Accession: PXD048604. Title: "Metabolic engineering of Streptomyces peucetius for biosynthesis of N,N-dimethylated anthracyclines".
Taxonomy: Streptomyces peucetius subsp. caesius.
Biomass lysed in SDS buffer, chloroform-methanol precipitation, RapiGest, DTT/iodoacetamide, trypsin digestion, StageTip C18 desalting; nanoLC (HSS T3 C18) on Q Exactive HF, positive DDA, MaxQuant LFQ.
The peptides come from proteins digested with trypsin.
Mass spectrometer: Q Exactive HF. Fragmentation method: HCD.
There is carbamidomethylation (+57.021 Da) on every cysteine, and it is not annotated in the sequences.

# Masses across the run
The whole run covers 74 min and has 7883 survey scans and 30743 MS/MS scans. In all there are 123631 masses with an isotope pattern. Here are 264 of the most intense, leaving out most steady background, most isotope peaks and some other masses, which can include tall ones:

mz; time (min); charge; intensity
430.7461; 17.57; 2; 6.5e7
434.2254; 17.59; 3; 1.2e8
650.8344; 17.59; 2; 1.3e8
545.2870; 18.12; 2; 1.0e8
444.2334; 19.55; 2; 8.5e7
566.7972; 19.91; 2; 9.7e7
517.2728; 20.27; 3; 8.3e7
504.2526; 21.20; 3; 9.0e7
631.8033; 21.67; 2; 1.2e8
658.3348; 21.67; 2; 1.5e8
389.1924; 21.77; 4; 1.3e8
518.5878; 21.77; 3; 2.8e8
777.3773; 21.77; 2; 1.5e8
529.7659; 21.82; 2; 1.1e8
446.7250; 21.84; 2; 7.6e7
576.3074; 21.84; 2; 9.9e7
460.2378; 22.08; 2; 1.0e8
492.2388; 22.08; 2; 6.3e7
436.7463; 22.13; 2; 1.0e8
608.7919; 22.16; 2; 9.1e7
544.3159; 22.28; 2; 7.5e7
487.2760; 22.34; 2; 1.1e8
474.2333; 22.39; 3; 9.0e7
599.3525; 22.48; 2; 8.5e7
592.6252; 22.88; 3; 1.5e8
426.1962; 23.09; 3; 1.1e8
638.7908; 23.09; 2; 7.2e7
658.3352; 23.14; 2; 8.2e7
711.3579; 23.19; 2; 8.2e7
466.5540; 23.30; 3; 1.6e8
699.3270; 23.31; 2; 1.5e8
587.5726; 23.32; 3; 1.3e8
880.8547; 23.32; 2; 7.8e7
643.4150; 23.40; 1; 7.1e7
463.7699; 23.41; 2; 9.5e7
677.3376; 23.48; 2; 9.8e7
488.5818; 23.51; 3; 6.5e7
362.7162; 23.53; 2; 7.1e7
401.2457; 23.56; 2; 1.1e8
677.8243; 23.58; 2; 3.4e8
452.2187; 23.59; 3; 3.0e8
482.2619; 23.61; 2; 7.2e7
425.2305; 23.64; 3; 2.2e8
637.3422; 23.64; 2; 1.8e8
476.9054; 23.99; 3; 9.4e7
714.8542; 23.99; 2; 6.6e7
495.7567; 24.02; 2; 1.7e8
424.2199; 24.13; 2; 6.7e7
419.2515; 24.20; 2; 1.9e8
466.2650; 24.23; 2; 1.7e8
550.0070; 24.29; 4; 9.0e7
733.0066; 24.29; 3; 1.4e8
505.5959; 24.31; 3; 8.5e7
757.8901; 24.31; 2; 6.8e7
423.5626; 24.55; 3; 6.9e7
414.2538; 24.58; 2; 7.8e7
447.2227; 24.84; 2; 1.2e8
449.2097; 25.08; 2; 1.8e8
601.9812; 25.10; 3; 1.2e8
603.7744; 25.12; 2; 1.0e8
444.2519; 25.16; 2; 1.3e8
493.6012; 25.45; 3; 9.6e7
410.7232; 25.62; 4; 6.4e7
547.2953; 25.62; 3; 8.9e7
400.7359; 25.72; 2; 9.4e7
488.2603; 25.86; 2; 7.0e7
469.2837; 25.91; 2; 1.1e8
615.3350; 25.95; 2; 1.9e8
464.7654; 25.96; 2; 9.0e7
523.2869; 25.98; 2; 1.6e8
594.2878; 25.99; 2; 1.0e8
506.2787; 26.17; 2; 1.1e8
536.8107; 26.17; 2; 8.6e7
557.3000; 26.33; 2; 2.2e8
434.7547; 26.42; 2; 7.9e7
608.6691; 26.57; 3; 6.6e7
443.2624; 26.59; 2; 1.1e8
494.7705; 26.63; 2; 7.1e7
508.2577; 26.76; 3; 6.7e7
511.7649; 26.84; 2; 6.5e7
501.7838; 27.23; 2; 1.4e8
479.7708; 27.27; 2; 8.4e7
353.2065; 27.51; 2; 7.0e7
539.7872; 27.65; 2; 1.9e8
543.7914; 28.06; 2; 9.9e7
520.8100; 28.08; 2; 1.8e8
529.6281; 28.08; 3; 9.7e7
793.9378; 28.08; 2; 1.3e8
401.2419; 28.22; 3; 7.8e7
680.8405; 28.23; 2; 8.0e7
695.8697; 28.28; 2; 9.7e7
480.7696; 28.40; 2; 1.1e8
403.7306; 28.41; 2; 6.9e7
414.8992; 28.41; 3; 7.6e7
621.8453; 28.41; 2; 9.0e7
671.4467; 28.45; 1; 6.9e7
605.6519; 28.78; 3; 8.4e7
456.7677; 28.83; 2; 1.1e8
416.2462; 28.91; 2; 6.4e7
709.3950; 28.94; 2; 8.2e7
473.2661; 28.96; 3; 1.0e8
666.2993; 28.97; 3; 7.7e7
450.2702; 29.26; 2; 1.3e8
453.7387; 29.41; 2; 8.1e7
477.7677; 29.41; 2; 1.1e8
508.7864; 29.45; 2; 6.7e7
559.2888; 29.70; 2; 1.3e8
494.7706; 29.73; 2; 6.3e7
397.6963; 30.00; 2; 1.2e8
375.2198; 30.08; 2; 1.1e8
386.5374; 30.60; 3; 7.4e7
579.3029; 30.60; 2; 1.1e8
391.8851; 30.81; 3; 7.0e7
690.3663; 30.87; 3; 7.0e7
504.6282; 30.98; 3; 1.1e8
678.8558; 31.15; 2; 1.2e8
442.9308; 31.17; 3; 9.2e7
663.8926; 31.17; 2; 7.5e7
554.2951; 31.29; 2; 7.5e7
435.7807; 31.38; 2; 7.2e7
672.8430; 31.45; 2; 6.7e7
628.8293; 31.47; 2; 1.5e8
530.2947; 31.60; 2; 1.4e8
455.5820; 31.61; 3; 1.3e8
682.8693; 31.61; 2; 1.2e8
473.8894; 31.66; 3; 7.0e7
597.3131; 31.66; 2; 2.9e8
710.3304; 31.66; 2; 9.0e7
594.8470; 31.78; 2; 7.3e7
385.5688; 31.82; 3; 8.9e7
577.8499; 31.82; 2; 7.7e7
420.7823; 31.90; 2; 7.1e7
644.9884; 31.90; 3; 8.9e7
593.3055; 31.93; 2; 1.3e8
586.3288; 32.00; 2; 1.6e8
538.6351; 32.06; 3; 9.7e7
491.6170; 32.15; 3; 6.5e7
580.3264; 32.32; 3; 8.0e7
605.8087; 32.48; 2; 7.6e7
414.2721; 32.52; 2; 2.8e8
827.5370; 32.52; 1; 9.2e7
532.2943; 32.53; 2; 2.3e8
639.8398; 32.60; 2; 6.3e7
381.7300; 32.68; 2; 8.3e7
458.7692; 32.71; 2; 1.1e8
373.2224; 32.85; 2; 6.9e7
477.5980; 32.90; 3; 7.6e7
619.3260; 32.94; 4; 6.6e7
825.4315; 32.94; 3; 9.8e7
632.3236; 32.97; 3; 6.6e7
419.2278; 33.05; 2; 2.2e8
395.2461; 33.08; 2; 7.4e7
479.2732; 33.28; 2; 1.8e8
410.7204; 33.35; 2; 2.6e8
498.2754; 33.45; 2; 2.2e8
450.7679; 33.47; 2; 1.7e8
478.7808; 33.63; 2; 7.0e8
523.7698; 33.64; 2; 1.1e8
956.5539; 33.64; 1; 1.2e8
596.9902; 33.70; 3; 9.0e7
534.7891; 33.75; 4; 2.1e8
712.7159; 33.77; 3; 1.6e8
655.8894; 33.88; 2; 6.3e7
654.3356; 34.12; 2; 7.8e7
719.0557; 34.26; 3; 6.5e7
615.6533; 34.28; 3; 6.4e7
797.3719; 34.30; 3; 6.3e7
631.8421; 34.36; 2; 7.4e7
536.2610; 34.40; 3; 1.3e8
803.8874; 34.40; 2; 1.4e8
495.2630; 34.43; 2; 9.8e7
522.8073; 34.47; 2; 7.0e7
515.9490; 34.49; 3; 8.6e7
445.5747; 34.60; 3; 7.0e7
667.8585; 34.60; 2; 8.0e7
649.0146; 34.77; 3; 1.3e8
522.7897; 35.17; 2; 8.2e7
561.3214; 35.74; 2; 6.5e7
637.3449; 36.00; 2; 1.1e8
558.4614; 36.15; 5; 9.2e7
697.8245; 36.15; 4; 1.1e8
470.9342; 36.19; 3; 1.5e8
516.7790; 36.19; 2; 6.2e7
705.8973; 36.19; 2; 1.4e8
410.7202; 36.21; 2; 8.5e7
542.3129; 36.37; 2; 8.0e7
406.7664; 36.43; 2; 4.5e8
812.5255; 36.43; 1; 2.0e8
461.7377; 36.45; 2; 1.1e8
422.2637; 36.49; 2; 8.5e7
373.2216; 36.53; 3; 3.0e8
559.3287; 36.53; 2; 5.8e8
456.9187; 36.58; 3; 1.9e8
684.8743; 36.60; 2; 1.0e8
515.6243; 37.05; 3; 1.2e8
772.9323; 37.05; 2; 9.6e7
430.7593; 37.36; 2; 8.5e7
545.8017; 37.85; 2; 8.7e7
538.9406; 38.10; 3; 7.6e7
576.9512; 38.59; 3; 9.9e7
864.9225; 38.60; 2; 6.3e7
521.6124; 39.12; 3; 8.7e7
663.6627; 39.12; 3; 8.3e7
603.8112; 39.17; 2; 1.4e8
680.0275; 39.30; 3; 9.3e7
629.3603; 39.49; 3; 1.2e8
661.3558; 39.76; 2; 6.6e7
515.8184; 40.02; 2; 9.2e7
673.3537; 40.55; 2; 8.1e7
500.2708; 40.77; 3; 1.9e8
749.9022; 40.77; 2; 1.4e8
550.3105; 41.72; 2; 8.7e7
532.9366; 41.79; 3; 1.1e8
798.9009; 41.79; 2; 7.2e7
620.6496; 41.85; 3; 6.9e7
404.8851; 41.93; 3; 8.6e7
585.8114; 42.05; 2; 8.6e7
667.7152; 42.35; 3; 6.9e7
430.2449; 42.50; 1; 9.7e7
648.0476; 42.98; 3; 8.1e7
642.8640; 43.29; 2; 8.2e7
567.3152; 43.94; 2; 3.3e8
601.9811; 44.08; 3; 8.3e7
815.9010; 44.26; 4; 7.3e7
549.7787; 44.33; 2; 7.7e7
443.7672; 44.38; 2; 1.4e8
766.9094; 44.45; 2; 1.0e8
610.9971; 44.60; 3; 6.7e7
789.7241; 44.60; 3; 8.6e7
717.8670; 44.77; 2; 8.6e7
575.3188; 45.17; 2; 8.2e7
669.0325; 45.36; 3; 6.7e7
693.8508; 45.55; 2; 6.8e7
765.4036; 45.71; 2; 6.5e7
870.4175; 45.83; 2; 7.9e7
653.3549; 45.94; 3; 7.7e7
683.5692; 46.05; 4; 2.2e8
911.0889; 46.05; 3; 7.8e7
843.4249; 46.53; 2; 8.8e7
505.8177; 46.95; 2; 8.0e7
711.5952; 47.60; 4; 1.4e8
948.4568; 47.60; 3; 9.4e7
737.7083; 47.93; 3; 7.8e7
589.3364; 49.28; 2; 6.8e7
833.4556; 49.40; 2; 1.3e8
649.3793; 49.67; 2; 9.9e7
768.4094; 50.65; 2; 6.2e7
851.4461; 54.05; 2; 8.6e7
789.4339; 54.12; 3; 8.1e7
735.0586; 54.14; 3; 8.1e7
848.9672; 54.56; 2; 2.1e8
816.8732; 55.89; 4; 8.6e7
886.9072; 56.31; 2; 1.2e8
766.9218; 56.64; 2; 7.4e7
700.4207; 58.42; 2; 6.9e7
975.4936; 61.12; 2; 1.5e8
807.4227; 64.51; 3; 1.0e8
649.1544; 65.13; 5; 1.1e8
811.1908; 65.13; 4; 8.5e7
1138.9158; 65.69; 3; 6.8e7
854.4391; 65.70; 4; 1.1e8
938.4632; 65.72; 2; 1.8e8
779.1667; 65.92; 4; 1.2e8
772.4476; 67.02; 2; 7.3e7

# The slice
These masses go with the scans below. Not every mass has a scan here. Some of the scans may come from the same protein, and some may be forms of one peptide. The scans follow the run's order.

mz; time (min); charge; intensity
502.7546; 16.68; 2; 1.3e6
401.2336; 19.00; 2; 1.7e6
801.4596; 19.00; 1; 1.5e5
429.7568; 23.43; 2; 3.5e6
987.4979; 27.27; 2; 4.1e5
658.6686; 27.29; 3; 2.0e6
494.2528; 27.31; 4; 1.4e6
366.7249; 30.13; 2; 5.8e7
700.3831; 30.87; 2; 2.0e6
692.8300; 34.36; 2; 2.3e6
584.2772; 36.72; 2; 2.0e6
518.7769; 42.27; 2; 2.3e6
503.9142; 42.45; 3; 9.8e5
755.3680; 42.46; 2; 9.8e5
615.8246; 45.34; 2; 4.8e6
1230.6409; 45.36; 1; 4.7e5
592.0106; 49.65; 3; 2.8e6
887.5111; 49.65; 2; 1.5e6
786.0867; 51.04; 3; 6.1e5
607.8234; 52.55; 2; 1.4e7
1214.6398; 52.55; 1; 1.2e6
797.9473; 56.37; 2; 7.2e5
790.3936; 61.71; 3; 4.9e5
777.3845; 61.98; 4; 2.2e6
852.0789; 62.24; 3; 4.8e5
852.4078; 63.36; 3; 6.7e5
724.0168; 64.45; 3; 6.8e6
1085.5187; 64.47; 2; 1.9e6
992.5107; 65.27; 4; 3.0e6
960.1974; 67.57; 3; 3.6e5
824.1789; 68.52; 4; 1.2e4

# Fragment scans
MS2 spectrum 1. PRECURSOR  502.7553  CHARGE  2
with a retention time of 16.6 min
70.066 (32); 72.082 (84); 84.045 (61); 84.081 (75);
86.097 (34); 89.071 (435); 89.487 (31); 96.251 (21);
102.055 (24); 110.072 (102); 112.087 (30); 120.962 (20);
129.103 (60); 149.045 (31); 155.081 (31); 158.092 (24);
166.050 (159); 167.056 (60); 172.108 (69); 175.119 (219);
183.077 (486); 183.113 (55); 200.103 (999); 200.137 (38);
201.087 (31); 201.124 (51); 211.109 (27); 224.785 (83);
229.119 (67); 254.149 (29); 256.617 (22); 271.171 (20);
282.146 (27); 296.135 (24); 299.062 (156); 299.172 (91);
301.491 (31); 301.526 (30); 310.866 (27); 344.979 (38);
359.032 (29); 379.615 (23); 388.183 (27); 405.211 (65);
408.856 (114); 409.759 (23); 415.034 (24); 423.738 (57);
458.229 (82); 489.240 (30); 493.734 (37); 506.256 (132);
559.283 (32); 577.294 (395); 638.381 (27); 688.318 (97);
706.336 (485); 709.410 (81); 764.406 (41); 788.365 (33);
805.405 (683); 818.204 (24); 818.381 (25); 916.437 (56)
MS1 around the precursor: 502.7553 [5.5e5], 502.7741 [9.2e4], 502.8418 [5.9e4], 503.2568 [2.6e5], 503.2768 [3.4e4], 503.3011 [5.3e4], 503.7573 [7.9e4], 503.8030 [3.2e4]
Interpretation: AQVEATTER
Est. probability: 99%
Close rivals: none
Fragment ions: 72.08 -> imm(V), 84.05 -> imm(E-H2O), 102.06 -> imm(E), 112.09 -> imm(R-NH3), 158.09 -> y1-NH3, 172.11 -> a2, 175.12 -> y1, 183.08 -> b2-NH3, 200.10 -> b2, 201.09 -> internal-EA, 201.12 -> internal-VE-CO, 211.11 -> internal-VE-H2O, 229.12 -> internal-VE, 282.15 -> b3-NH3, 299.17 -> b3, 388.18 -> y3-NH3, 405.21 -> y3, 458.23 -> y8-H2O 2+, 506.26 -> y4, 559.28 -> y5-H2O, 577.29 -> y5, 706.34 -> y6, 805.41 -> y7, 916.44 -> y8-NH3

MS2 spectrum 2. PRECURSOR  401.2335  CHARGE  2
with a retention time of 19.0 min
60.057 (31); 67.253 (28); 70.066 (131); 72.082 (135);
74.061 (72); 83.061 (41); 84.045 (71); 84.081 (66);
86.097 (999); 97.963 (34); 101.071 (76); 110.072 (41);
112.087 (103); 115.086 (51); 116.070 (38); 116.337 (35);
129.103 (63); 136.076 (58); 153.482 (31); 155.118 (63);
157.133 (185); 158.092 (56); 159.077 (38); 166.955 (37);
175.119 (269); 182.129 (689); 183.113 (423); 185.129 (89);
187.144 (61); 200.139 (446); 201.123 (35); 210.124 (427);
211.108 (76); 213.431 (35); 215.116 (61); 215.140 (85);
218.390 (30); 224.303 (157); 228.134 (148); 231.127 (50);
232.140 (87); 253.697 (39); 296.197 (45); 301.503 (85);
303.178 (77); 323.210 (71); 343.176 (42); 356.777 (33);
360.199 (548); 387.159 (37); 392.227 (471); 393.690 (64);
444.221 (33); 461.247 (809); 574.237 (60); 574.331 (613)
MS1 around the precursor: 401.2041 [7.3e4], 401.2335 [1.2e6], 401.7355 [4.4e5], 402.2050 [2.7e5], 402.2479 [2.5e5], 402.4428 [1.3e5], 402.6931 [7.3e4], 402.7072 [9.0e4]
Interpretation: QVITGAGR
Est. probability: 99%
Close rivals: none
Fragment ions: 72.08 -> imm(V), 74.06 -> imm(T), 84.05 -> imm(Q-NH3), 86.10 -> imm(L/I), 101.07 -> a1, 112.09 -> imm(R-NH3), 158.09 -> y1-NH3, 159.08 -> internal-TG, 175.12 -> y1, 187.14 -> internal-IT-CO, 200.14 -> a2, 210.12 -> b2-H2O, 211.11 -> b2-NH3, 215.12 -> y2-NH3, 215.14 -> internal-IT, 228.13 -> b2, 231.13 -> y5 2+, 232.14 -> y2, 303.18 -> y3, 323.21 -> b3-H2O, 343.18 -> y4-NH3, 360.20 -> y4, 392.23 -> p-H2O 2+, 444.22 -> y5-NH3, 461.25 -> y5, 574.33 -> y6

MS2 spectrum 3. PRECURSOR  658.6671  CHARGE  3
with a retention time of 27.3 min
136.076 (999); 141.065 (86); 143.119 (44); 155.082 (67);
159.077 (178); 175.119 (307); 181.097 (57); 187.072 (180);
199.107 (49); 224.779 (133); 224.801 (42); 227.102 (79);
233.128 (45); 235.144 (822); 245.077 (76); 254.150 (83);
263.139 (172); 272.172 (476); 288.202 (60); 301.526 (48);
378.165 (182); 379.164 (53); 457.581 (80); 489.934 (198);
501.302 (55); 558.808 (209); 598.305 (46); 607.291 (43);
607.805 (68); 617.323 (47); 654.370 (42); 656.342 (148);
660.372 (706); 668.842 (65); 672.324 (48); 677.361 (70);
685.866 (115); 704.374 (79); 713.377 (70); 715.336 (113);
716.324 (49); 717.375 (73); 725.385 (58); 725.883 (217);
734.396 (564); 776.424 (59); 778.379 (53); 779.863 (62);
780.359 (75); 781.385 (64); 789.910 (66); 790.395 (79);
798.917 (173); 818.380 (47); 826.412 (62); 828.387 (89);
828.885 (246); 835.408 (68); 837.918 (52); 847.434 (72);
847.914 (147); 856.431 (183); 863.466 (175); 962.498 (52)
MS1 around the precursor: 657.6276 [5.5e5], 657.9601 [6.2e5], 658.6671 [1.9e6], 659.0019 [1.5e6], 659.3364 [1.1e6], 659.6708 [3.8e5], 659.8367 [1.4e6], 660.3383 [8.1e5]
Interpretation: YVDEPPYATAGRPREPR
Est. probability: 90%
Close rivals: none
Fragment ions: 136.08 -> imm(Y), 175.12 -> y1, 199.11 -> internal-EP-CO, 227.10 -> internal-EP, 235.14 -> a2, 245.08 -> internal-DE, 263.14 -> b2, 272.17 -> y2, 378.17 -> b3, 654.37 -> y5, 677.36 -> y12-NH3 2+, 685.87 -> y12 2+, 725.39 -> y13-H2O 2+, 725.88 -> y13-NH3 2+, 734.40 -> y13 2+, 778.38 -> b14-H2O 2+, 789.91 -> y14-H2O 2+, 798.92 -> y14 2+, 847.91 -> y15-NH3 2+, 856.43 -> y15 2+

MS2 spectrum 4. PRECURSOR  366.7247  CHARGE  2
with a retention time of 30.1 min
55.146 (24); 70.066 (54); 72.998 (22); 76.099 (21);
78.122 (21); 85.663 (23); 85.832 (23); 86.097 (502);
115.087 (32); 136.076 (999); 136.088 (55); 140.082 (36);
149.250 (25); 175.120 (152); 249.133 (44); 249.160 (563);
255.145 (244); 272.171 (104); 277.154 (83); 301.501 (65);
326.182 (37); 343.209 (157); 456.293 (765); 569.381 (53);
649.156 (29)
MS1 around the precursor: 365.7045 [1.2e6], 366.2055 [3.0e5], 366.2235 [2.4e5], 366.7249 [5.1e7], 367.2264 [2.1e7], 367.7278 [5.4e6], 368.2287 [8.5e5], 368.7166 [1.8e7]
Interpretation: unidentified

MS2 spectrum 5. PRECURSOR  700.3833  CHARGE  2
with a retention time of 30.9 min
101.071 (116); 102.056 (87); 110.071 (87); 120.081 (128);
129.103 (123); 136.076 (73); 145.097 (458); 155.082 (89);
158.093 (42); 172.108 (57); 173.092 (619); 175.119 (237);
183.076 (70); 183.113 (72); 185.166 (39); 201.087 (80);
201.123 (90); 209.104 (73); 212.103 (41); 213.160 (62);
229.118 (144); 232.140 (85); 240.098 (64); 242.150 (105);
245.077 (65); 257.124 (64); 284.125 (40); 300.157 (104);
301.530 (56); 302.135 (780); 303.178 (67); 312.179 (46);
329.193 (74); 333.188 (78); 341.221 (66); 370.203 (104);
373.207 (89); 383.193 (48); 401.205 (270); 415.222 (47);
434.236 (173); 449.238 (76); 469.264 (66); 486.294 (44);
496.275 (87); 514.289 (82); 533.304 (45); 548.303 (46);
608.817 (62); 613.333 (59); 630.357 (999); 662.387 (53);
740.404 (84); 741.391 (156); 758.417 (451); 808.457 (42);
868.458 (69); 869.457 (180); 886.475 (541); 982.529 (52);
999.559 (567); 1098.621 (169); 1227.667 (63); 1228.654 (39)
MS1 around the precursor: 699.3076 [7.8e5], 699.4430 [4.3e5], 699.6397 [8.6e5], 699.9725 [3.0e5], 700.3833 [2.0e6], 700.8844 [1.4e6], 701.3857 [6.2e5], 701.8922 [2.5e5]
Interpretation: TAEVLQQPVTTGR
Est. probability: 99%
Close rivals: none
Fragment ions: 101.07 -> imm(Q), 102.06 -> imm(E), 145.10 -> a2, 155.08 -> b2-H2O, 158.09 -> y1-NH3, 173.09 -> b2, 175.12 -> y1, 183.08 -> internal-AE-H2O, 183.11 -> internal-VT-H2O, 185.17 -> internal-VL-CO, 201.09 -> internal-AE, 201.12 -> internal-VT, 213.16 -> internal-VL, 229.12 -> internal-EV, 232.14 -> y2, 242.15 -> internal-LQ, 257.12 -> internal-QQ, 284.13 -> b3-H2O, 300.16 -> internal-AEV, 302.14 -> b3, 333.19 -> y3, 341.22 -> internal-VLQ, 373.21 -> a4, 383.19 -> b4-H2O, 401.21 -> b4, 434.24 -> y4, 486.29 -> a5, 496.28 -> b5-H2O, 514.29 -> b5, 533.30 -> y5, 613.33 -> y6-NH3, 630.36 -> y6, 740.40 -> y7-H2O, 741.39 -> y7-NH3, 758.42 -> y7, 868.46 -> y8-H2O, 886.48 -> y8, 982.53 -> y9-NH3, 999.56 -> y9, 1098.62 -> y10, 1227.67 -> y11

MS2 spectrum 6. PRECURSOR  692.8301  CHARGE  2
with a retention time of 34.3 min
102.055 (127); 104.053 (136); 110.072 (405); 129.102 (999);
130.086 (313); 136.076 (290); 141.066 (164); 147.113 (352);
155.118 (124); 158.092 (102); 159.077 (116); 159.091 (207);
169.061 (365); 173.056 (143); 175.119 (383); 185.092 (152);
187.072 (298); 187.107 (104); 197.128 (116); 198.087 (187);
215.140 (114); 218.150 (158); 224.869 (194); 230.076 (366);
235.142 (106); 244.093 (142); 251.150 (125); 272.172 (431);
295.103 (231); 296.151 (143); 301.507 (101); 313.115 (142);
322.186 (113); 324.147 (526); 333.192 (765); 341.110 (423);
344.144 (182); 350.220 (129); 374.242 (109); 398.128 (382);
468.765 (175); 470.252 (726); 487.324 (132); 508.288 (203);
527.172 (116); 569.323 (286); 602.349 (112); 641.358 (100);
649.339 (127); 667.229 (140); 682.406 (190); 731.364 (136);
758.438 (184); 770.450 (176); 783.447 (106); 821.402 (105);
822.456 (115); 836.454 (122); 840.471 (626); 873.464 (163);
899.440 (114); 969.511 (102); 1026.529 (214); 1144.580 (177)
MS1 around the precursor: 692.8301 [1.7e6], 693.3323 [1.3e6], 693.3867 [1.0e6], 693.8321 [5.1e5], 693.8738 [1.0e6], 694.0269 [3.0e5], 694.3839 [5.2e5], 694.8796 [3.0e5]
Interpretation: EGGDGEGTLVHWK
Est. probability: 99%
Close rivals: none
Fragment ions: 102.06 -> a1, 110.07 -> imm(H), 129.10 -> y1-H2O, 130.09 -> y1-NH3, 147.11 -> y1, 159.08 -> a2, 159.09 -> imm(W), 169.06 -> b2-H2O, 173.06 -> internal-GD, 187.07 -> b2, 197.13 -> internal-TL-H2O, 215.14 -> internal-TL, 230.08 -> internal-GGD, 244.09 -> b3, 296.15 -> internal-HW-CO, 324.15 -> internal-HW, 333.19 -> y2, 341.11 -> b4-H2O, 350.22 -> internal-LVH, 398.13 -> b5-H2O, 470.25 -> y3, 527.17 -> b6-H2O, 569.32 -> y4, 682.41 -> y5, 783.45 -> y6, 822.46 -> y7-H2O, 840.47 -> y7, 969.51 -> y8, 1026.53 -> y9

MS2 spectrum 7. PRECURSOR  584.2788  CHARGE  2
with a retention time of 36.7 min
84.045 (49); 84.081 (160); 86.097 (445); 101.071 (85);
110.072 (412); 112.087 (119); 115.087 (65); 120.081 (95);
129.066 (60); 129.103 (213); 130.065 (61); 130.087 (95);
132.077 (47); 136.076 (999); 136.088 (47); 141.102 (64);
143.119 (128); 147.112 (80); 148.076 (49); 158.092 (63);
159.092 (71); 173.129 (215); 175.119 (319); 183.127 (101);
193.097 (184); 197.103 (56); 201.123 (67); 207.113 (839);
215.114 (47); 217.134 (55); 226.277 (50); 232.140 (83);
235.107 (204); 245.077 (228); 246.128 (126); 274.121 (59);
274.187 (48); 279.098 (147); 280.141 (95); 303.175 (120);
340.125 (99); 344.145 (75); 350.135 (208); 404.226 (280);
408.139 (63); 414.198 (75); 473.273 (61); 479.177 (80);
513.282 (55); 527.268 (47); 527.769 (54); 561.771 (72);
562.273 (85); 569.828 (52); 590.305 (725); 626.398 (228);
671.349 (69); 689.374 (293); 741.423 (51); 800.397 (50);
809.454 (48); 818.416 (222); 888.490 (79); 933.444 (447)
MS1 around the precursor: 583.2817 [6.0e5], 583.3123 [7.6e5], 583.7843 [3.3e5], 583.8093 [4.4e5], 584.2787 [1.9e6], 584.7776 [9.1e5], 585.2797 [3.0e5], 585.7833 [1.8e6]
Interpretation: AYDEVWTAGR
Est. probability: 99%
Close rivals: none
Fragment ions: 84.05 -> imm(E-H2O), 101.07 -> internal-AG-CO, 112.09 -> imm(R-NH3), 129.07 -> internal-AG, 136.08 -> imm(Y), 158.09 -> y1-NH3, 159.09 -> imm(W), 175.12 -> y1, 207.11 -> a2, 215.11 -> y2-NH3, 232.14 -> y2, 235.11 -> b2, 245.08 -> internal-DE, 279.10 -> internal-YD, 303.18 -> y3, 344.15 -> internal-DEV, 350.14 -> b3, 404.23 -> y4, 408.14 -> internal-YDE, 479.18 -> b4, 590.31 -> y5, 689.37 -> y6, 818.42 -> y7, 933.44 -> y8

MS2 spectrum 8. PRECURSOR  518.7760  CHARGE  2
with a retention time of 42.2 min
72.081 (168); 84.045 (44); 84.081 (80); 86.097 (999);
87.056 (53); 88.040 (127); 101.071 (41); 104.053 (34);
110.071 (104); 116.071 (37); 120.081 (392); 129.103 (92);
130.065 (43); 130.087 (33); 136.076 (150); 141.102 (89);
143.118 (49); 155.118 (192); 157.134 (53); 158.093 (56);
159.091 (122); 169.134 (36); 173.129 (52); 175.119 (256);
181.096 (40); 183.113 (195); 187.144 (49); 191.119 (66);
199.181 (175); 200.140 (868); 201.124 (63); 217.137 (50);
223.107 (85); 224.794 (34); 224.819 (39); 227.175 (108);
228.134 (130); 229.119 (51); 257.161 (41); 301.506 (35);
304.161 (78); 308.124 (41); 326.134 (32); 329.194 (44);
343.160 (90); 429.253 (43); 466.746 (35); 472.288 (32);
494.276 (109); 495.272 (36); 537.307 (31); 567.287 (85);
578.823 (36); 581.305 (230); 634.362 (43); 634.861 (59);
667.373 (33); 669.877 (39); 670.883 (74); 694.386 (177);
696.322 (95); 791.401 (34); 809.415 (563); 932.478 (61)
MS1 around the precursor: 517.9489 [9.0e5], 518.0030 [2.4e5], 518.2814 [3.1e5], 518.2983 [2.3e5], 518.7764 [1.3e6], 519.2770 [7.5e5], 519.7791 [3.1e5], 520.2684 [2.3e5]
Interpretation: NIDLSGYVR
Est. probability: 99%
Close rivals: none
Fragment ions: 72.08 -> imm(V), 86.10 -> imm(L/I), 87.06 -> a1, 88.04 -> imm(D), 136.08 -> imm(Y), 158.09 -> y1-NH3, 173.13 -> internal-LS-CO, 175.12 -> y1, 183.11 -> internal-LS-H2O, 200.14 -> a2, 201.12 -> internal-LS, 228.13 -> b2, 229.12 -> internal-ID, 257.16 -> y2-NH3, 308.12 -> internal-SGY, 326.13 -> b3-NH3, 343.16 -> b3, 494.28 -> y4, 581.31 -> y5, 694.39 -> y6, 791.40 -> y7-H2O, 809.42 -> y7

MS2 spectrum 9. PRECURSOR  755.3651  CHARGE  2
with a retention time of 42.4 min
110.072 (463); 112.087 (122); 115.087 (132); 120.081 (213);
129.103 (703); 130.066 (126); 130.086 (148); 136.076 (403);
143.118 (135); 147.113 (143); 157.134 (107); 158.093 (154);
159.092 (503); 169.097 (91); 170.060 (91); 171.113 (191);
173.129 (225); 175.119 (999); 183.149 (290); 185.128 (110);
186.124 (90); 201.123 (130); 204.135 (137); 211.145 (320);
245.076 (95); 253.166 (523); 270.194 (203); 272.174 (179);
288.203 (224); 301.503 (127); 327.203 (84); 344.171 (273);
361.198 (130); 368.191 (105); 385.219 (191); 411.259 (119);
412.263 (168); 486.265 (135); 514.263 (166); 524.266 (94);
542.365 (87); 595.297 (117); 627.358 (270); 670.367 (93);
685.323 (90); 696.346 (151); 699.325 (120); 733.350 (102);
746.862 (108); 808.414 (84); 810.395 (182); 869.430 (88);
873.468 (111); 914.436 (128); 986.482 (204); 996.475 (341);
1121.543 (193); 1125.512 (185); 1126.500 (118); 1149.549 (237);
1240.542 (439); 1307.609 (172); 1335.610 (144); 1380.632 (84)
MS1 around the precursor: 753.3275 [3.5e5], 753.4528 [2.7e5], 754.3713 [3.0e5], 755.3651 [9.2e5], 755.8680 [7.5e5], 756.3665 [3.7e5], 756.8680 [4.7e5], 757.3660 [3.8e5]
Interpretation: LRDEWNTAYWR
Est. probability: 99%
Close rivals: none
Fragment ions: 112.09 -> imm(R-NH3), 136.08 -> imm(Y), 158.09 -> y1-NH3, 159.09 -> imm(W), 175.12 -> y1, 245.08 -> internal-DE, 253.17 -> b2-NH3, 270.19 -> b2, 344.17 -> y2-NH3, 361.20 -> y2, 368.19 -> b3-NH3, 385.22 -> b3, 486.27 -> a4, 514.26 -> b4, 524.27 -> y3, 595.30 -> y4, 696.35 -> y5, 746.86 -> p-NH3 2+, 810.40 -> y6, 986.48 -> b8, 996.48 -> y7, 1121.54 -> a9, 1125.51 -> y8, 1149.55 -> b9, 1240.54 -> y9, 1335.61 -> b10

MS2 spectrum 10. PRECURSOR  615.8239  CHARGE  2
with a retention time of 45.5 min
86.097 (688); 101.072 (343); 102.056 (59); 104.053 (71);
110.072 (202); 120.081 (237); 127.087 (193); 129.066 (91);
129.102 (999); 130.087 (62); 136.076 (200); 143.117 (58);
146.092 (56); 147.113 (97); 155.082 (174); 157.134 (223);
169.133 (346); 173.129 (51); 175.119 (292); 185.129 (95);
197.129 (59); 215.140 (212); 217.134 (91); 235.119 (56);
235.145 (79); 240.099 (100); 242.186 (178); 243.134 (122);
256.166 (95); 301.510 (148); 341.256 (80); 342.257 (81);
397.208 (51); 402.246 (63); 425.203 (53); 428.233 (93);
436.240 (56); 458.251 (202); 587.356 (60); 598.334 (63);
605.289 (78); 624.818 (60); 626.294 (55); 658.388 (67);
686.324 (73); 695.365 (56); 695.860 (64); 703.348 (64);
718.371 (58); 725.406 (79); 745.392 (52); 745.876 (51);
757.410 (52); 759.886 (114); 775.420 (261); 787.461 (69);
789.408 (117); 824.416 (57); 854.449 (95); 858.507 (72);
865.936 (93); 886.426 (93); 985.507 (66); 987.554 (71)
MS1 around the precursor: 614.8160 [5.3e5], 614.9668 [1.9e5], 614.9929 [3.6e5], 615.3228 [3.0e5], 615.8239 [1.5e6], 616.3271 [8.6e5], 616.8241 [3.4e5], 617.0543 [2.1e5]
Interpretation: ALQEALM(+15.99)PWR
Est. probability: 85%
Close rivals: GPMGLPELTSTK (5%)
Fragment ions for the first candidate: 86.10 -> imm(L/I), 101.07 -> imm(Q), 102.06 -> imm(E), 104.05 -> imm(M), 157.13 -> a2, 175.12 -> y1, 185.13 -> b2, 425.20 -> b4-NH3, 458.25 -> y3, 605.29 -> y4, 718.37 -> y5, 725.41 -> y6-CH4SO, 789.41 -> y6, 854.45 -> y7-CH4SO

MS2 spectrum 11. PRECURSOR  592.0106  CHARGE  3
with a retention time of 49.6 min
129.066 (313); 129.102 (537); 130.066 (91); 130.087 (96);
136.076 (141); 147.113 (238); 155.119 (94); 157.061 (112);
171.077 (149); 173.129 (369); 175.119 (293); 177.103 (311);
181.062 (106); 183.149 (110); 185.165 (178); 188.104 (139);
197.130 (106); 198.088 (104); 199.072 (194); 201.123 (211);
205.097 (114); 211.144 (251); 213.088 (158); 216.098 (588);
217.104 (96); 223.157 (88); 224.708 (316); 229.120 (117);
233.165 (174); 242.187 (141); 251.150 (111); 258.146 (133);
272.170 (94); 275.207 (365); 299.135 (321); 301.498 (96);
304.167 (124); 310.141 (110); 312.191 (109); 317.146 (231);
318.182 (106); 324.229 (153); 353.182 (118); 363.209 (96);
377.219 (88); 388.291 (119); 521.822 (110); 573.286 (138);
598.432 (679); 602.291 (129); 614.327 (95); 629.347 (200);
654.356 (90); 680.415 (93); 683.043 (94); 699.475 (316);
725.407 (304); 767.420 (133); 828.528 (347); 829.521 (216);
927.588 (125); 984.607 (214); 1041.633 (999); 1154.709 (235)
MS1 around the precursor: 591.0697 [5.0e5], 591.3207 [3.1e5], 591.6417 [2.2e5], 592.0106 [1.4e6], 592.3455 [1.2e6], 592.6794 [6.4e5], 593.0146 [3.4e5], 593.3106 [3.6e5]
Interpretation: TNTVGFIGGVETPLIKK
Est. probability: 99%
Close rivals: none
Fragment ions: 129.10 -> y1-H2O, 130.09 -> y1-NH3, 147.11 -> y1, 173.13 -> internal-TV-CO, 177.10 -> internal-GF-CO, 183.15 -> internal-PL-CO, 188.10 -> a2, 198.09 -> b2-H2O, 199.07 -> b2-NH3, 201.12 -> internal-TV, 205.10 -> internal-GF, 211.14 -> internal-PL, 216.10 -> b2, 217.10 -> b2 13C, 229.12 -> internal-VE, 242.19 -> internal-IK, 258.15 -> internal-TVG, 275.21 -> y2, 299.14 -> b3-H2O, 304.17 -> internal-VGF, 312.19 -> internal-TPL, 317.15 -> b3, 318.18 -> internal-GFI, 324.23 -> internal-PLI, 388.29 -> y3, 598.43 -> y5, 602.29 -> b6-H2O, 699.48 -> y6, 828.53 -> y7, 927.59 -> y8, 984.61 -> y9, 1041.63 -> y10, 1154.71 -> y11

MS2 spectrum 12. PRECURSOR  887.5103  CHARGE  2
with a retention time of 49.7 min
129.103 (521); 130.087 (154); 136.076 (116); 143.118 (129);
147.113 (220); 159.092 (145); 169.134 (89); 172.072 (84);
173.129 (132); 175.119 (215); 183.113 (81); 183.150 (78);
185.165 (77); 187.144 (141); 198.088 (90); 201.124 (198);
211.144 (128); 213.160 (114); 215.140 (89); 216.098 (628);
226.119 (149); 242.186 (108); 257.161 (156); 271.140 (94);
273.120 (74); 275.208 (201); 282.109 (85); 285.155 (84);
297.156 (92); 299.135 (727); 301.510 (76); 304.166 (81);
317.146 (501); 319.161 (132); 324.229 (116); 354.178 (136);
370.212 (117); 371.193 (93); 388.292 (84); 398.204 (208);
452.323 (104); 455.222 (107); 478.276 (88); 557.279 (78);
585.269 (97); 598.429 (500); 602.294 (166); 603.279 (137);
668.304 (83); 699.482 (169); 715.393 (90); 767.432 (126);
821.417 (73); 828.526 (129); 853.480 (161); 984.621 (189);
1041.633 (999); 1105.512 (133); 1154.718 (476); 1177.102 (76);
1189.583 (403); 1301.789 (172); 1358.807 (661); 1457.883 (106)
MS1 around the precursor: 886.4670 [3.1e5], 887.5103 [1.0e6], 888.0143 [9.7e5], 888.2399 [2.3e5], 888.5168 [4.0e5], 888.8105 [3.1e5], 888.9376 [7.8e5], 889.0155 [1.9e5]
Same neutral mass as scan 11, in a different charge state and at about the same time. Shared peaks include scan 11's y2, y3, y5, y6, y7, y9, y10 and y11.
Interpretation: TNTVGFIGGVETPLIKK
Est. probability: 99%
Close rivals: none
Fragment ions: 129.10 -> y1-H2O, 130.09 -> y1-NH3, 147.11 -> y1, 173.13 -> internal-TV-CO, 183.11 -> internal-TV-H2O, 183.15 -> internal-PL-CO, 198.09 -> b2-H2O, 201.12 -> internal-TV, 211.14 -> internal-PL, 216.10 -> b2, 242.19 -> internal-IK, 275.21 -> y2, 299.14 -> b3-H2O, 304.17 -> internal-VGF, 317.15 -> b3, 324.23 -> internal-PLI, 388.29 -> y3, 398.20 -> b4-H2O, 452.32 -> internal-PLIK, 455.22 -> b5-H2O, 598.43 -> y5, 602.29 -> b6-H2O, 603.28 -> b6-NH3, 699.48 -> y6, 828.53 -> y7, 984.62 -> y9, 1041.63 -> y10, 1154.72 -> y11, 1301.79 -> y12, 1358.81 -> y13, 1457.88 -> y14

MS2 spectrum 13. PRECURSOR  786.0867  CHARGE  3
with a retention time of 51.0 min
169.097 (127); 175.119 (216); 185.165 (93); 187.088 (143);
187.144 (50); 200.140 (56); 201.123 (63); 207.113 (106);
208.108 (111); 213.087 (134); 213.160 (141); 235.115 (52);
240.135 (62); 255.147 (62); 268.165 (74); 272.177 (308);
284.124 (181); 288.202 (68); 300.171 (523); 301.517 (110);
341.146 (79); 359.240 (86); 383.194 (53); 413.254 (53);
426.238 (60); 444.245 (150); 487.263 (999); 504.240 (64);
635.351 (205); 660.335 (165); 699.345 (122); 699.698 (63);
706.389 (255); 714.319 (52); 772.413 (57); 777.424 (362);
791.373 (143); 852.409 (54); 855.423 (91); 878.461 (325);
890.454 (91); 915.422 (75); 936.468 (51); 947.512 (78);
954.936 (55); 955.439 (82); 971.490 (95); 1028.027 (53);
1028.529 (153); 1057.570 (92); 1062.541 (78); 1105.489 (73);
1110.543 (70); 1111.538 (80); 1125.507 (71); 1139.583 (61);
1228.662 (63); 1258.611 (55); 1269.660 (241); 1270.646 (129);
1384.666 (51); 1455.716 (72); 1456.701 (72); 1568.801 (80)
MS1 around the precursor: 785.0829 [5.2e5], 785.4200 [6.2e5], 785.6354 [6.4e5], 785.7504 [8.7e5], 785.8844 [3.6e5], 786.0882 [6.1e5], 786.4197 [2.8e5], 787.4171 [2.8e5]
Interpretation: unidentified
Several fragments fit a peptide of similar m/z: AYWSPHPEHPKAYGESAPADGLAAFEALR, 4+, precursor 785.38. Ions: 175.12 -> y1, 288.20 -> y2, 359.24 -> y3, 635.35 -> y5, 706.39 -> y6, 777.42 -> y7, 1105.49 -> b9

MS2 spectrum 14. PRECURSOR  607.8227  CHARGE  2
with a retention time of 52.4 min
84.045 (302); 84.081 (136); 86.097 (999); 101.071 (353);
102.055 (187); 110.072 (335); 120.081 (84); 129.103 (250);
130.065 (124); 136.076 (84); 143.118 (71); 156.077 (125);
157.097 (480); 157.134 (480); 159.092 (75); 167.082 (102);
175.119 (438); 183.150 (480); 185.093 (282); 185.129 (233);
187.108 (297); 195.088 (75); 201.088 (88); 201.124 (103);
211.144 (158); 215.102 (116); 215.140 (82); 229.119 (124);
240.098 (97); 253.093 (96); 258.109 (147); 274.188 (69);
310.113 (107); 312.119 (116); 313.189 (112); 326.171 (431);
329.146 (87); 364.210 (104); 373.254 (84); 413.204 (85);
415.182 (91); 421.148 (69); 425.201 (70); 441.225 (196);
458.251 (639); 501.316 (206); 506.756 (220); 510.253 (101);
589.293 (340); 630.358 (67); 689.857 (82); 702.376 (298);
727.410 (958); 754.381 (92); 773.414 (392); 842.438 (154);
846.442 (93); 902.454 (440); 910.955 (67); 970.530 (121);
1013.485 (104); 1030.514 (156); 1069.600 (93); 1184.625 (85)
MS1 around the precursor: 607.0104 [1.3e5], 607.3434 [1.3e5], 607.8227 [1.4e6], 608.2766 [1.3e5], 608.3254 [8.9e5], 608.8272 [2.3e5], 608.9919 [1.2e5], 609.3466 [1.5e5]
Compared with scan 10, the neutral mass is about 16.00 Da lighter. Shared peaks include scan 10's b2, y1 and y3. Shifted by that mass: that scan's y4 to 589.29, y5 to 702.38, y6 to 773.41.
Interpretation: ALQEALMPWR
Est. probability: 99%
Close rivals: none
Fragment ions: 84.05 -> imm(E-H2O), 86.10 -> imm(L/I), 101.07 -> imm(Q), 102.06 -> imm(E), 157.13 -> a2, 159.09 -> imm(W), 175.12 -> y1, 185.13 -> b2, 313.19 -> b3, 329.15 -> internal-QEA, 415.18 -> internal-MPW, 425.20 -> b4-NH3, 441.23 -> y3-NH3, 458.25 -> y3, 506.76 -> y8-H2O 2+, 589.29 -> y4, 702.38 -> y5, 773.41 -> y6, 902.45 -> y7, 1013.49 -> y8-NH3, 1030.51 -> y8

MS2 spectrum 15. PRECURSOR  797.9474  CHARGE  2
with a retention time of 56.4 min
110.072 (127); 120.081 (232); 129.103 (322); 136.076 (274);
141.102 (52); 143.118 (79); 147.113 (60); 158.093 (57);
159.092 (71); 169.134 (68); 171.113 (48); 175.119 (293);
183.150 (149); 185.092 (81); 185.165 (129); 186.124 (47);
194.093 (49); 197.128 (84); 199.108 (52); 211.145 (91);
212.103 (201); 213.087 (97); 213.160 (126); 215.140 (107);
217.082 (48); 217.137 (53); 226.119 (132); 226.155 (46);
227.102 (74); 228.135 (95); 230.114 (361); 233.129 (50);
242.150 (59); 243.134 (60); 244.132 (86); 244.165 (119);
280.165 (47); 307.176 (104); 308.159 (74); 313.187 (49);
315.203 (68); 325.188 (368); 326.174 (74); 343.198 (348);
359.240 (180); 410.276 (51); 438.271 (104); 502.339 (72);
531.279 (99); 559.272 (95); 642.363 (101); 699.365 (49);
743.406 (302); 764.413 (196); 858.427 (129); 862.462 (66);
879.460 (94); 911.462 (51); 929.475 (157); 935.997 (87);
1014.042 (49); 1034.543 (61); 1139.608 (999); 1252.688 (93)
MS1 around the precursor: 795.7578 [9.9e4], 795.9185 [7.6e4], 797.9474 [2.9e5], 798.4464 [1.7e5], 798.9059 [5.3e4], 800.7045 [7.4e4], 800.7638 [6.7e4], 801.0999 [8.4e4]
Interpretation: QTLLPLADTPADLAR
Est. probability: 99%
Close rivals: none
Fragment ions: 158.09 -> y1-NH3, 171.11 -> internal-TP-CO, 175.12 -> y1, 183.15 -> internal-LP-CO, 197.13 -> internal-TL-H2O, 199.11 -> internal-TP, 211.15 -> internal-LP, 212.10 -> b2-H2O, 213.09 -> b2-NH3, 215.14 -> internal-TL, 217.08 -> internal-DT, 230.11 -> b2, 315.20 -> a3, 325.19 -> b3-H2O, 326.17 -> b3-NH3, 343.20 -> b3, 359.24 -> y3, 438.27 -> b4-H2O, 642.36 -> y6, 743.41 -> y7, 858.43 -> y8, 911.46 -> y9-H2O, 929.48 -> y9, 1139.61 -> y11, 1252.69 -> y12

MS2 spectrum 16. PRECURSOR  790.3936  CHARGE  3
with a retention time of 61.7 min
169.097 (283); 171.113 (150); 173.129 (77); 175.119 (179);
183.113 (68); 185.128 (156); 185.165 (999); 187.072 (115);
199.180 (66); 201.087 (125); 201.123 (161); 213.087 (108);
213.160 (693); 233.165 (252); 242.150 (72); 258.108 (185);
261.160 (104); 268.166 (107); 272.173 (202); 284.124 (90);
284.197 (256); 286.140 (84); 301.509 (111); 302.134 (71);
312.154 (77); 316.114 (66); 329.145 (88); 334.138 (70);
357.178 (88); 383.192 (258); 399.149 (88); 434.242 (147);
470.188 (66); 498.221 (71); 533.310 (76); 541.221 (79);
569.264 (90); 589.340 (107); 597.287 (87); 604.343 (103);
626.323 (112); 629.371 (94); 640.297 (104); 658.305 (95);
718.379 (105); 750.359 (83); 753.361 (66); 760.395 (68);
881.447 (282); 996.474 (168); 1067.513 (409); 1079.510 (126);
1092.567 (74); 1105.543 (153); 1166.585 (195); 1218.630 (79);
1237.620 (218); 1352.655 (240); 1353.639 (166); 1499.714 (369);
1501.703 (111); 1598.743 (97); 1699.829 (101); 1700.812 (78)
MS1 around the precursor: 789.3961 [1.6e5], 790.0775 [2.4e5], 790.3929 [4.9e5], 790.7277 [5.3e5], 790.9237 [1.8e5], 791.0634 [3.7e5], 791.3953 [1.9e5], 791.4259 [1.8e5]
Interpretation: IVAADAETVFDAVADYENTRAK
Est. probability: 99%
Close rivals: none
Fragment ions: 171.11 -> internal-VA, 185.17 -> a2, 187.07 -> internal-AD, 201.09 -> internal-AE, 201.12 -> y2-NH3, 213.16 -> b2, 242.15 -> internal-VAA, 258.11 -> internal-AAD, 284.12 -> internal-AET-H2O, 284.20 -> b3, 286.14 -> internal-DAV, 302.13 -> internal-AET, 316.11 -> internal-DAE, 329.15 -> internal-AADA, 334.14 -> internal-FDA, 357.18 -> internal-VAAD, 589.34 -> y5, 718.38 -> y6, 750.36 -> y13 2+, 881.45 -> y7, 996.47 -> y8, 1067.51 -> y9, 1166.59 -> y10, 1237.62 -> y11, 1352.66 -> y12, 1499.71 -> y13, 1699.83 -> y15

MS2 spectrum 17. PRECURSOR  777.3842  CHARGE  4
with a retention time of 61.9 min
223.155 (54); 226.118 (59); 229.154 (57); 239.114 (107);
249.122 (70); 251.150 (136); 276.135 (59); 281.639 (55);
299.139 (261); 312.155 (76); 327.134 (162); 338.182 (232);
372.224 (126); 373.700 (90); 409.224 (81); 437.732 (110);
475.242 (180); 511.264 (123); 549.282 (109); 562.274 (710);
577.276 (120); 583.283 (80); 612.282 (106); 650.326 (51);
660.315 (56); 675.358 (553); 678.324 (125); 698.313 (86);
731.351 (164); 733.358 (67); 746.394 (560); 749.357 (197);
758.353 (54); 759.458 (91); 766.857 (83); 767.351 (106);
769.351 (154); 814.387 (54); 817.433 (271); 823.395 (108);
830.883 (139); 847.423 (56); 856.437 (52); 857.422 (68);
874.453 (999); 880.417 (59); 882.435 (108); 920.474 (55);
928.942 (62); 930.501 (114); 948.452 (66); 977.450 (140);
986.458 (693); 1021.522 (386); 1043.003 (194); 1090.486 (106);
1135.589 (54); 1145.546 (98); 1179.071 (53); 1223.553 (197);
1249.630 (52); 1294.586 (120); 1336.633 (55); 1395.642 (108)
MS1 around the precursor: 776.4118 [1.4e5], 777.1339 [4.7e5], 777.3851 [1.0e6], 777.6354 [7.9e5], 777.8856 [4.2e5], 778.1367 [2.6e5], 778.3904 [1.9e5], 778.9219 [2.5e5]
Interpretation: unassigned

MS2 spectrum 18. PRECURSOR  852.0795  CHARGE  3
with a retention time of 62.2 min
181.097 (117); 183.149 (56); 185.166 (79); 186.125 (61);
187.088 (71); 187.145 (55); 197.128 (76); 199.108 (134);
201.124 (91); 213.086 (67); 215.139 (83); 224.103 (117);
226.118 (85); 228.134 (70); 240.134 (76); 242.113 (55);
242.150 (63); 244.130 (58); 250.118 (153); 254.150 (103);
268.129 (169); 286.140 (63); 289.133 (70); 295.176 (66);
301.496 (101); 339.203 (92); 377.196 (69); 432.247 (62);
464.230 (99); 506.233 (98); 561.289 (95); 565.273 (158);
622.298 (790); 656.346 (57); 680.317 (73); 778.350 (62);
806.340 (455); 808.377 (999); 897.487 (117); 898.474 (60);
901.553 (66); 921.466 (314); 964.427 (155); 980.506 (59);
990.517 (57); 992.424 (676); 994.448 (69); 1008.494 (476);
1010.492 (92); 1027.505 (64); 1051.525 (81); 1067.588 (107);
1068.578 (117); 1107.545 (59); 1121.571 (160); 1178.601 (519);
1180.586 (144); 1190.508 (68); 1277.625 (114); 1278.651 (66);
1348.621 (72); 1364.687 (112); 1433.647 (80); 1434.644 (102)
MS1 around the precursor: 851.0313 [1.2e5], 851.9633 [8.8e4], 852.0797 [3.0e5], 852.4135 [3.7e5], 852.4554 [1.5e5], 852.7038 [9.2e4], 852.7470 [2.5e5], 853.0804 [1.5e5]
Interpretation: YRADNGEWPTSVGLSLWGTSAMR
Est. probability: 99%
Close rivals: none
Fragment ions: 181.10 -> internal-PT-H2O, 199.11 -> internal-PT, 201.12 -> internal-LS, 224.10 -> y4-NH3 2+, 226.12 -> internal-SVG-H2O, 244.13 -> internal-SVG, 268.13 -> internal-PTS-H2O, 286.14 -> internal-PTS, 289.13 -> y2-NH3, 377.20 -> y3, 464.23 -> y4, 506.23 -> b4, 561.29 -> y10 2+, 565.27 -> y5, 622.30 -> y6, 778.35 -> a7, 806.34 -> b7, 808.38 -> y7, 921.47 -> y8, 964.43 -> a8, 992.42 -> b8, 1008.49 -> y9, 1121.57 -> y10, 1178.60 -> y11, 1190.51 -> b10, 1364.69 -> y13, 1433.65 -> b13, 1434.64 -> b13 13C

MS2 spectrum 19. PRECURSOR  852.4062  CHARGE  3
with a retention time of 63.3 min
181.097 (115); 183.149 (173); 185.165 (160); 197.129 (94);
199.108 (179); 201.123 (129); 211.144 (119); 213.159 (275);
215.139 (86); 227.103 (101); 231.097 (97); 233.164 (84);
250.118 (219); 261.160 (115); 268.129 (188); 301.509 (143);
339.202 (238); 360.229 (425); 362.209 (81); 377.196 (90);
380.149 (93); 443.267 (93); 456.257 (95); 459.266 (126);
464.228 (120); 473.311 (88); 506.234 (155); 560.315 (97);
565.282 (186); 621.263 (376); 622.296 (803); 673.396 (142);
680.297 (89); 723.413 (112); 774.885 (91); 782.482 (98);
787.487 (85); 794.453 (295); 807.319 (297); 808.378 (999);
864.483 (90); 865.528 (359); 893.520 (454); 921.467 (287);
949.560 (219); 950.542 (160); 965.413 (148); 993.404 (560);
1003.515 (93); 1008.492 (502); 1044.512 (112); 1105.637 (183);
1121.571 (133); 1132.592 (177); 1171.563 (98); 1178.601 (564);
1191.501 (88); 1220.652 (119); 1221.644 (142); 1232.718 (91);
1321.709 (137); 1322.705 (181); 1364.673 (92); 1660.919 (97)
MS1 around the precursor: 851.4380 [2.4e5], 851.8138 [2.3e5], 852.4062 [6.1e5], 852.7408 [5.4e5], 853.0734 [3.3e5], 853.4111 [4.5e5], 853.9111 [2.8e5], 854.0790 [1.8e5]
Relative to scan 18, the neutral mass is about 0.98 Da heavier. The peaks in common include that scan's y4, y5, y6, y7, y8, y9, y10 and y11. Shifted by that mass: that scan's b7 to 807.32, b8 to 993.40, b10 to 1191.50.
Interpretation: YRADN(+0.98)GEWPTSVGLSLWGTSAMR
Est. probability: 99%
Close rivals: none
Fragment ions: 181.10 -> internal-PT-H2O, 199.11 -> internal-PT, 201.12 -> internal-LS, 377.20 -> y3, 464.23 -> y4, 506.23 -> b4, 565.28 -> y5, 621.26 -> b5, 622.30 -> y6, 680.30 -> b12-H2O 2+, 807.32 -> b7, 808.38 -> y7, 921.47 -> y8, 965.41 -> a8, 993.40 -> b8, 1008.49 -> y9, 1121.57 -> y10, 1178.60 -> y11, 1191.50 -> b10

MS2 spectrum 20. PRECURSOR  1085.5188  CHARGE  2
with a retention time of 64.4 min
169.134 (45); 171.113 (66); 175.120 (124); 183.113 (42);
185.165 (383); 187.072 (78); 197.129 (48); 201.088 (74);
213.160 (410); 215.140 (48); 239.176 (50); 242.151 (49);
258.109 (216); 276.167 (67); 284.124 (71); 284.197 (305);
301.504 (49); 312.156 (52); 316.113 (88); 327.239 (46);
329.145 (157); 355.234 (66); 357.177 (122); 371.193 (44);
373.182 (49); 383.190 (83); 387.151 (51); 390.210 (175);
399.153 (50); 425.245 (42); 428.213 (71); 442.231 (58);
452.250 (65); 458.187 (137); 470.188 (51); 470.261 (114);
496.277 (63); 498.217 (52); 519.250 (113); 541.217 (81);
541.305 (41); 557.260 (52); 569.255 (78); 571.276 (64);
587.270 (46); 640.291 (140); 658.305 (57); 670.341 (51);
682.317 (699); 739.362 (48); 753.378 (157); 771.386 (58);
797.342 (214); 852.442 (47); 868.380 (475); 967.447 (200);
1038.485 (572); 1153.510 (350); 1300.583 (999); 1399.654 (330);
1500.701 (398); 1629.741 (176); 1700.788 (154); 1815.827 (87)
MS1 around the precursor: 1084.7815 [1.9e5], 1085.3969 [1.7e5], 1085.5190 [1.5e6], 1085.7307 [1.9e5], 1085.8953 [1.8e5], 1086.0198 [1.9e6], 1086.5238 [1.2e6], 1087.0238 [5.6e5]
Against scan 16, this peptide measures about 199.14 Da lighter. The peaks in common include scan 16's b2 and b3. Moved by the same mass: that scan's y5 to 390.21 (y3 here), y6 to 519.25 (y4 here), y7 to 682.32 (y5 here), y8 to 797.34 (y6 here), y9 to 868.38 (y7 here).
Interpretation: IVAADAETVFDAVADYENTR
Est. probability: 99%
Close rivals: none
Fragment ions: 171.11 -> internal-VA, 175.12 -> y1, 185.17 -> a2, 187.07 -> internal-AD, 201.09 -> internal-AE, 213.16 -> b2, 242.15 -> internal-VAA, 258.11 -> internal-AAD, 276.17 -> y2, 284.20 -> b3, 316.11 -> internal-DAE, 327.24 -> a4, 329.15 -> internal-AADA, 355.23 -> b4, 357.18 -> internal-VAAD, 373.18 -> y3-NH3, 387.15 -> internal-ADAE, 390.21 -> y3, 452.25 -> b5-H2O, 470.26 -> b5, 519.25 -> y4, 670.34 -> b7, 682.32 -> y5, 753.38 -> b8-H2O, 771.39 -> b8, 797.34 -> y6, 852.44 -> b9-H2O, 868.38 -> y7, 967.45 -> y8, 1038.49 -> y9, 1153.51 -> y10, 1300.58 -> y11, 1399.65 -> y12, 1500.70 -> y13, 1629.74 -> y14, 1700.79 -> y15

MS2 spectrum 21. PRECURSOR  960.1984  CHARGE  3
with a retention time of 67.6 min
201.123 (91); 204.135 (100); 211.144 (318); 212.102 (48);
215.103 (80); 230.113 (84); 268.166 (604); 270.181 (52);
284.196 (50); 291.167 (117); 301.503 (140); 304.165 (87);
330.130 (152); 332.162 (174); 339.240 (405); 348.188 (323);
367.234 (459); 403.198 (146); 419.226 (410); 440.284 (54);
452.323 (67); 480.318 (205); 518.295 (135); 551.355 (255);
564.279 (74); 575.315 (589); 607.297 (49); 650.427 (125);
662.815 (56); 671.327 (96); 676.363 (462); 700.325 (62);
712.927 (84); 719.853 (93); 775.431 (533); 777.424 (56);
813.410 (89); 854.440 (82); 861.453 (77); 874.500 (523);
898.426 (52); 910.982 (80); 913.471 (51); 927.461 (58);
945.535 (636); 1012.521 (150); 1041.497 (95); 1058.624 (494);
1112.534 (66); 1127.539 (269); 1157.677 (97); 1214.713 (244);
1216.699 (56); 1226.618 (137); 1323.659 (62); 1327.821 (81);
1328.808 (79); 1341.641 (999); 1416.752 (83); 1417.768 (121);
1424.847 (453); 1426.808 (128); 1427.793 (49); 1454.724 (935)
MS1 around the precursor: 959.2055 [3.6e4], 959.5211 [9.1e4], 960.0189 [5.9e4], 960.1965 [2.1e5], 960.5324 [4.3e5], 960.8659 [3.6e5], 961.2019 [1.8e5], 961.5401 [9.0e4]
Interpretation: GATANNLRDVDVDIPLGVLAVVTGVAGSGK
Est. probability: 99%
Close rivals: none
Fragment ions: 201.12 -> internal-VT, 204.14 -> y2, 211.14 -> internal-IP, 212.10 -> b3-H2O, 215.10 -> internal-DV, 230.11 -> b3, 268.17 -> internal-PLG, 270.18 -> internal-LGV, 284.20 -> internal-VLA, 291.17 -> y3, 330.13 -> internal-DVD, 348.19 -> y4, 367.23 -> internal-PLGV, 419.23 -> y5, 480.32 -> internal-PLGVL, 518.30 -> y6, 551.36 -> internal-PLGVLA, 564.28 -> b11 2+, 575.32 -> y7, 662.82 -> b13-NH3 2+, 671.33 -> b13 2+, 676.36 -> y8, 712.93 -> y16 2+, 775.43 -> y9, 861.45 -> b17 2+, 874.50 -> y10, 910.98 -> b18 2+, 945.54 -> y11, 1012.52 -> b10, 1058.62 -> y12, 1127.54 -> b11, 1157.68 -> y13, 1214.71 -> y14, 1226.62 -> b12, 1341.64 -> b13, 1424.85 -> y16, 1454.72 -> b14

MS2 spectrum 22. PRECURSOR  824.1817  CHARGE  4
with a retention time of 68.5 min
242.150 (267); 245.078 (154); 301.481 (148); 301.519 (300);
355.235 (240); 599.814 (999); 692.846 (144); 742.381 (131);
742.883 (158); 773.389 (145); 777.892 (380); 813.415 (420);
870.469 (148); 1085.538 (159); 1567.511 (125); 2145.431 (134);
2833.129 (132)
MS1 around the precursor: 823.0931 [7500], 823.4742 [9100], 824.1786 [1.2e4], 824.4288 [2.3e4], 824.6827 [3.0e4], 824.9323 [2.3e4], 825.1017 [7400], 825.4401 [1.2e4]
Interpretation: AAVILSNSAEELDELLAAVADPAADALAEERR
Est. probability: 90%
Close rivals: none
Fragment ions: 242.15 -> b3, 245.08 -> internal-DE, 355.24 -> b4, 599.81 -> y11 2+, 692.85 -> y13 2+, 742.38 -> y14 2+, 742.88 -> y14 2+ 13C, 777.89 -> y15 2+, 813.42 -> y16 2+, 1085.54 -> b11

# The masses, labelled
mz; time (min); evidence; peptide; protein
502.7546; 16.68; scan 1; AQVEATTER; SRPBCC family protein (A0ABY6IEQ1)
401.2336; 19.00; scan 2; QVITGAGR; -
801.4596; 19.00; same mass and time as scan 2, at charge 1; QVITGAGR; -
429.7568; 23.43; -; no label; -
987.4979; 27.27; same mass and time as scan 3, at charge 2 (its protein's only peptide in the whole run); YVDEPPYATAGRPREPR; tesB (rests on one peptide)
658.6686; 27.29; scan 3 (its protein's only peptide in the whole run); YVDEPPYATAGRPREPR; tesB (rests on one peptide)
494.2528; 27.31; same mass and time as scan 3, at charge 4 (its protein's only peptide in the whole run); YVDEPPYATAGRPREPR; tesB (rests on one peptide)
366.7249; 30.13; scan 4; no label; -
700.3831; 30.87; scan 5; TAEVLQQPVTTGR; -
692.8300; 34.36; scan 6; EGGDGEGTLVHWK; SRPBCC family protein (A0ABY6IEQ1)
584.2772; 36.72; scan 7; AYDEVWTAGR; Integral membrane protein (A0ABY6I791)
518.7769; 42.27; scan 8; NIDLSGYVR; Integral membrane protein (A0ABY6I791)
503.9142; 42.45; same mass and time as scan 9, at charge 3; LRDEWNTAYWR; Integral membrane protein (A0ABY6I791)
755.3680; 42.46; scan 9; LRDEWNTAYWR; Integral membrane protein (A0ABY6I791)
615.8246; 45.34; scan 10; ALQEALM(+15.99)PWR; -
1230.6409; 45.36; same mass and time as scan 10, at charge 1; ALQEALM(+15.99)PWR; -
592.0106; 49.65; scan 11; TNTVGFIGGVETPLIKK; -
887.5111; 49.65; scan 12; TNTVGFIGGVETPLIKK; -
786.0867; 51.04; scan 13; no label; -
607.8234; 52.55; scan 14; ALQEALMPWR; -
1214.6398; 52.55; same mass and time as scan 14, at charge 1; ALQEALMPWR; -
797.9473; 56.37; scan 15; QTLLPLADTPADLAR; -
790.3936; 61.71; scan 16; IVAADAETVFDAVADYENTRAK; SRPBCC family protein (A0ABY6IEQ1)
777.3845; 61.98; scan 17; no label; -
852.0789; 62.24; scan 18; YRADNGEWPTSVGLSLWGTSAMR; -
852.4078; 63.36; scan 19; YRADN(+0.98)GEWPTSVGLSLWGTSAMR; -
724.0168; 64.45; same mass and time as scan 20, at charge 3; IVAADAETVFDAVADYENTR; SRPBCC family protein (A0ABY6IEQ1)
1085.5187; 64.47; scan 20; IVAADAETVFDAVADYENTR; SRPBCC family protein (A0ABY6IEQ1)
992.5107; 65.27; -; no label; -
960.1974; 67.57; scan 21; GATANNLRDVDVDIPLGVLAVVTGVAGSGK; -
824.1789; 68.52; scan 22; AAVILSNSAEELDELLAAVADPAADALAEERR; Integral membrane protein (A0ABY6I791)

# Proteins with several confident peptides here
- Scans 1, 6, 16 and 20: 4 peptides of SRPBCC family protein (OGH68_31175, A0ABY6IEQ1). These scans cover residues 2-32 and 45-57 of its 147 residues.
- Scans 7, 8, 9 and 22: 4 peptides of Integral membrane protein (OGH68_11785, A0ABY6I791). These scans cover residues 136-144, 341-350, 528-538 and 605-636 of its 692 residues.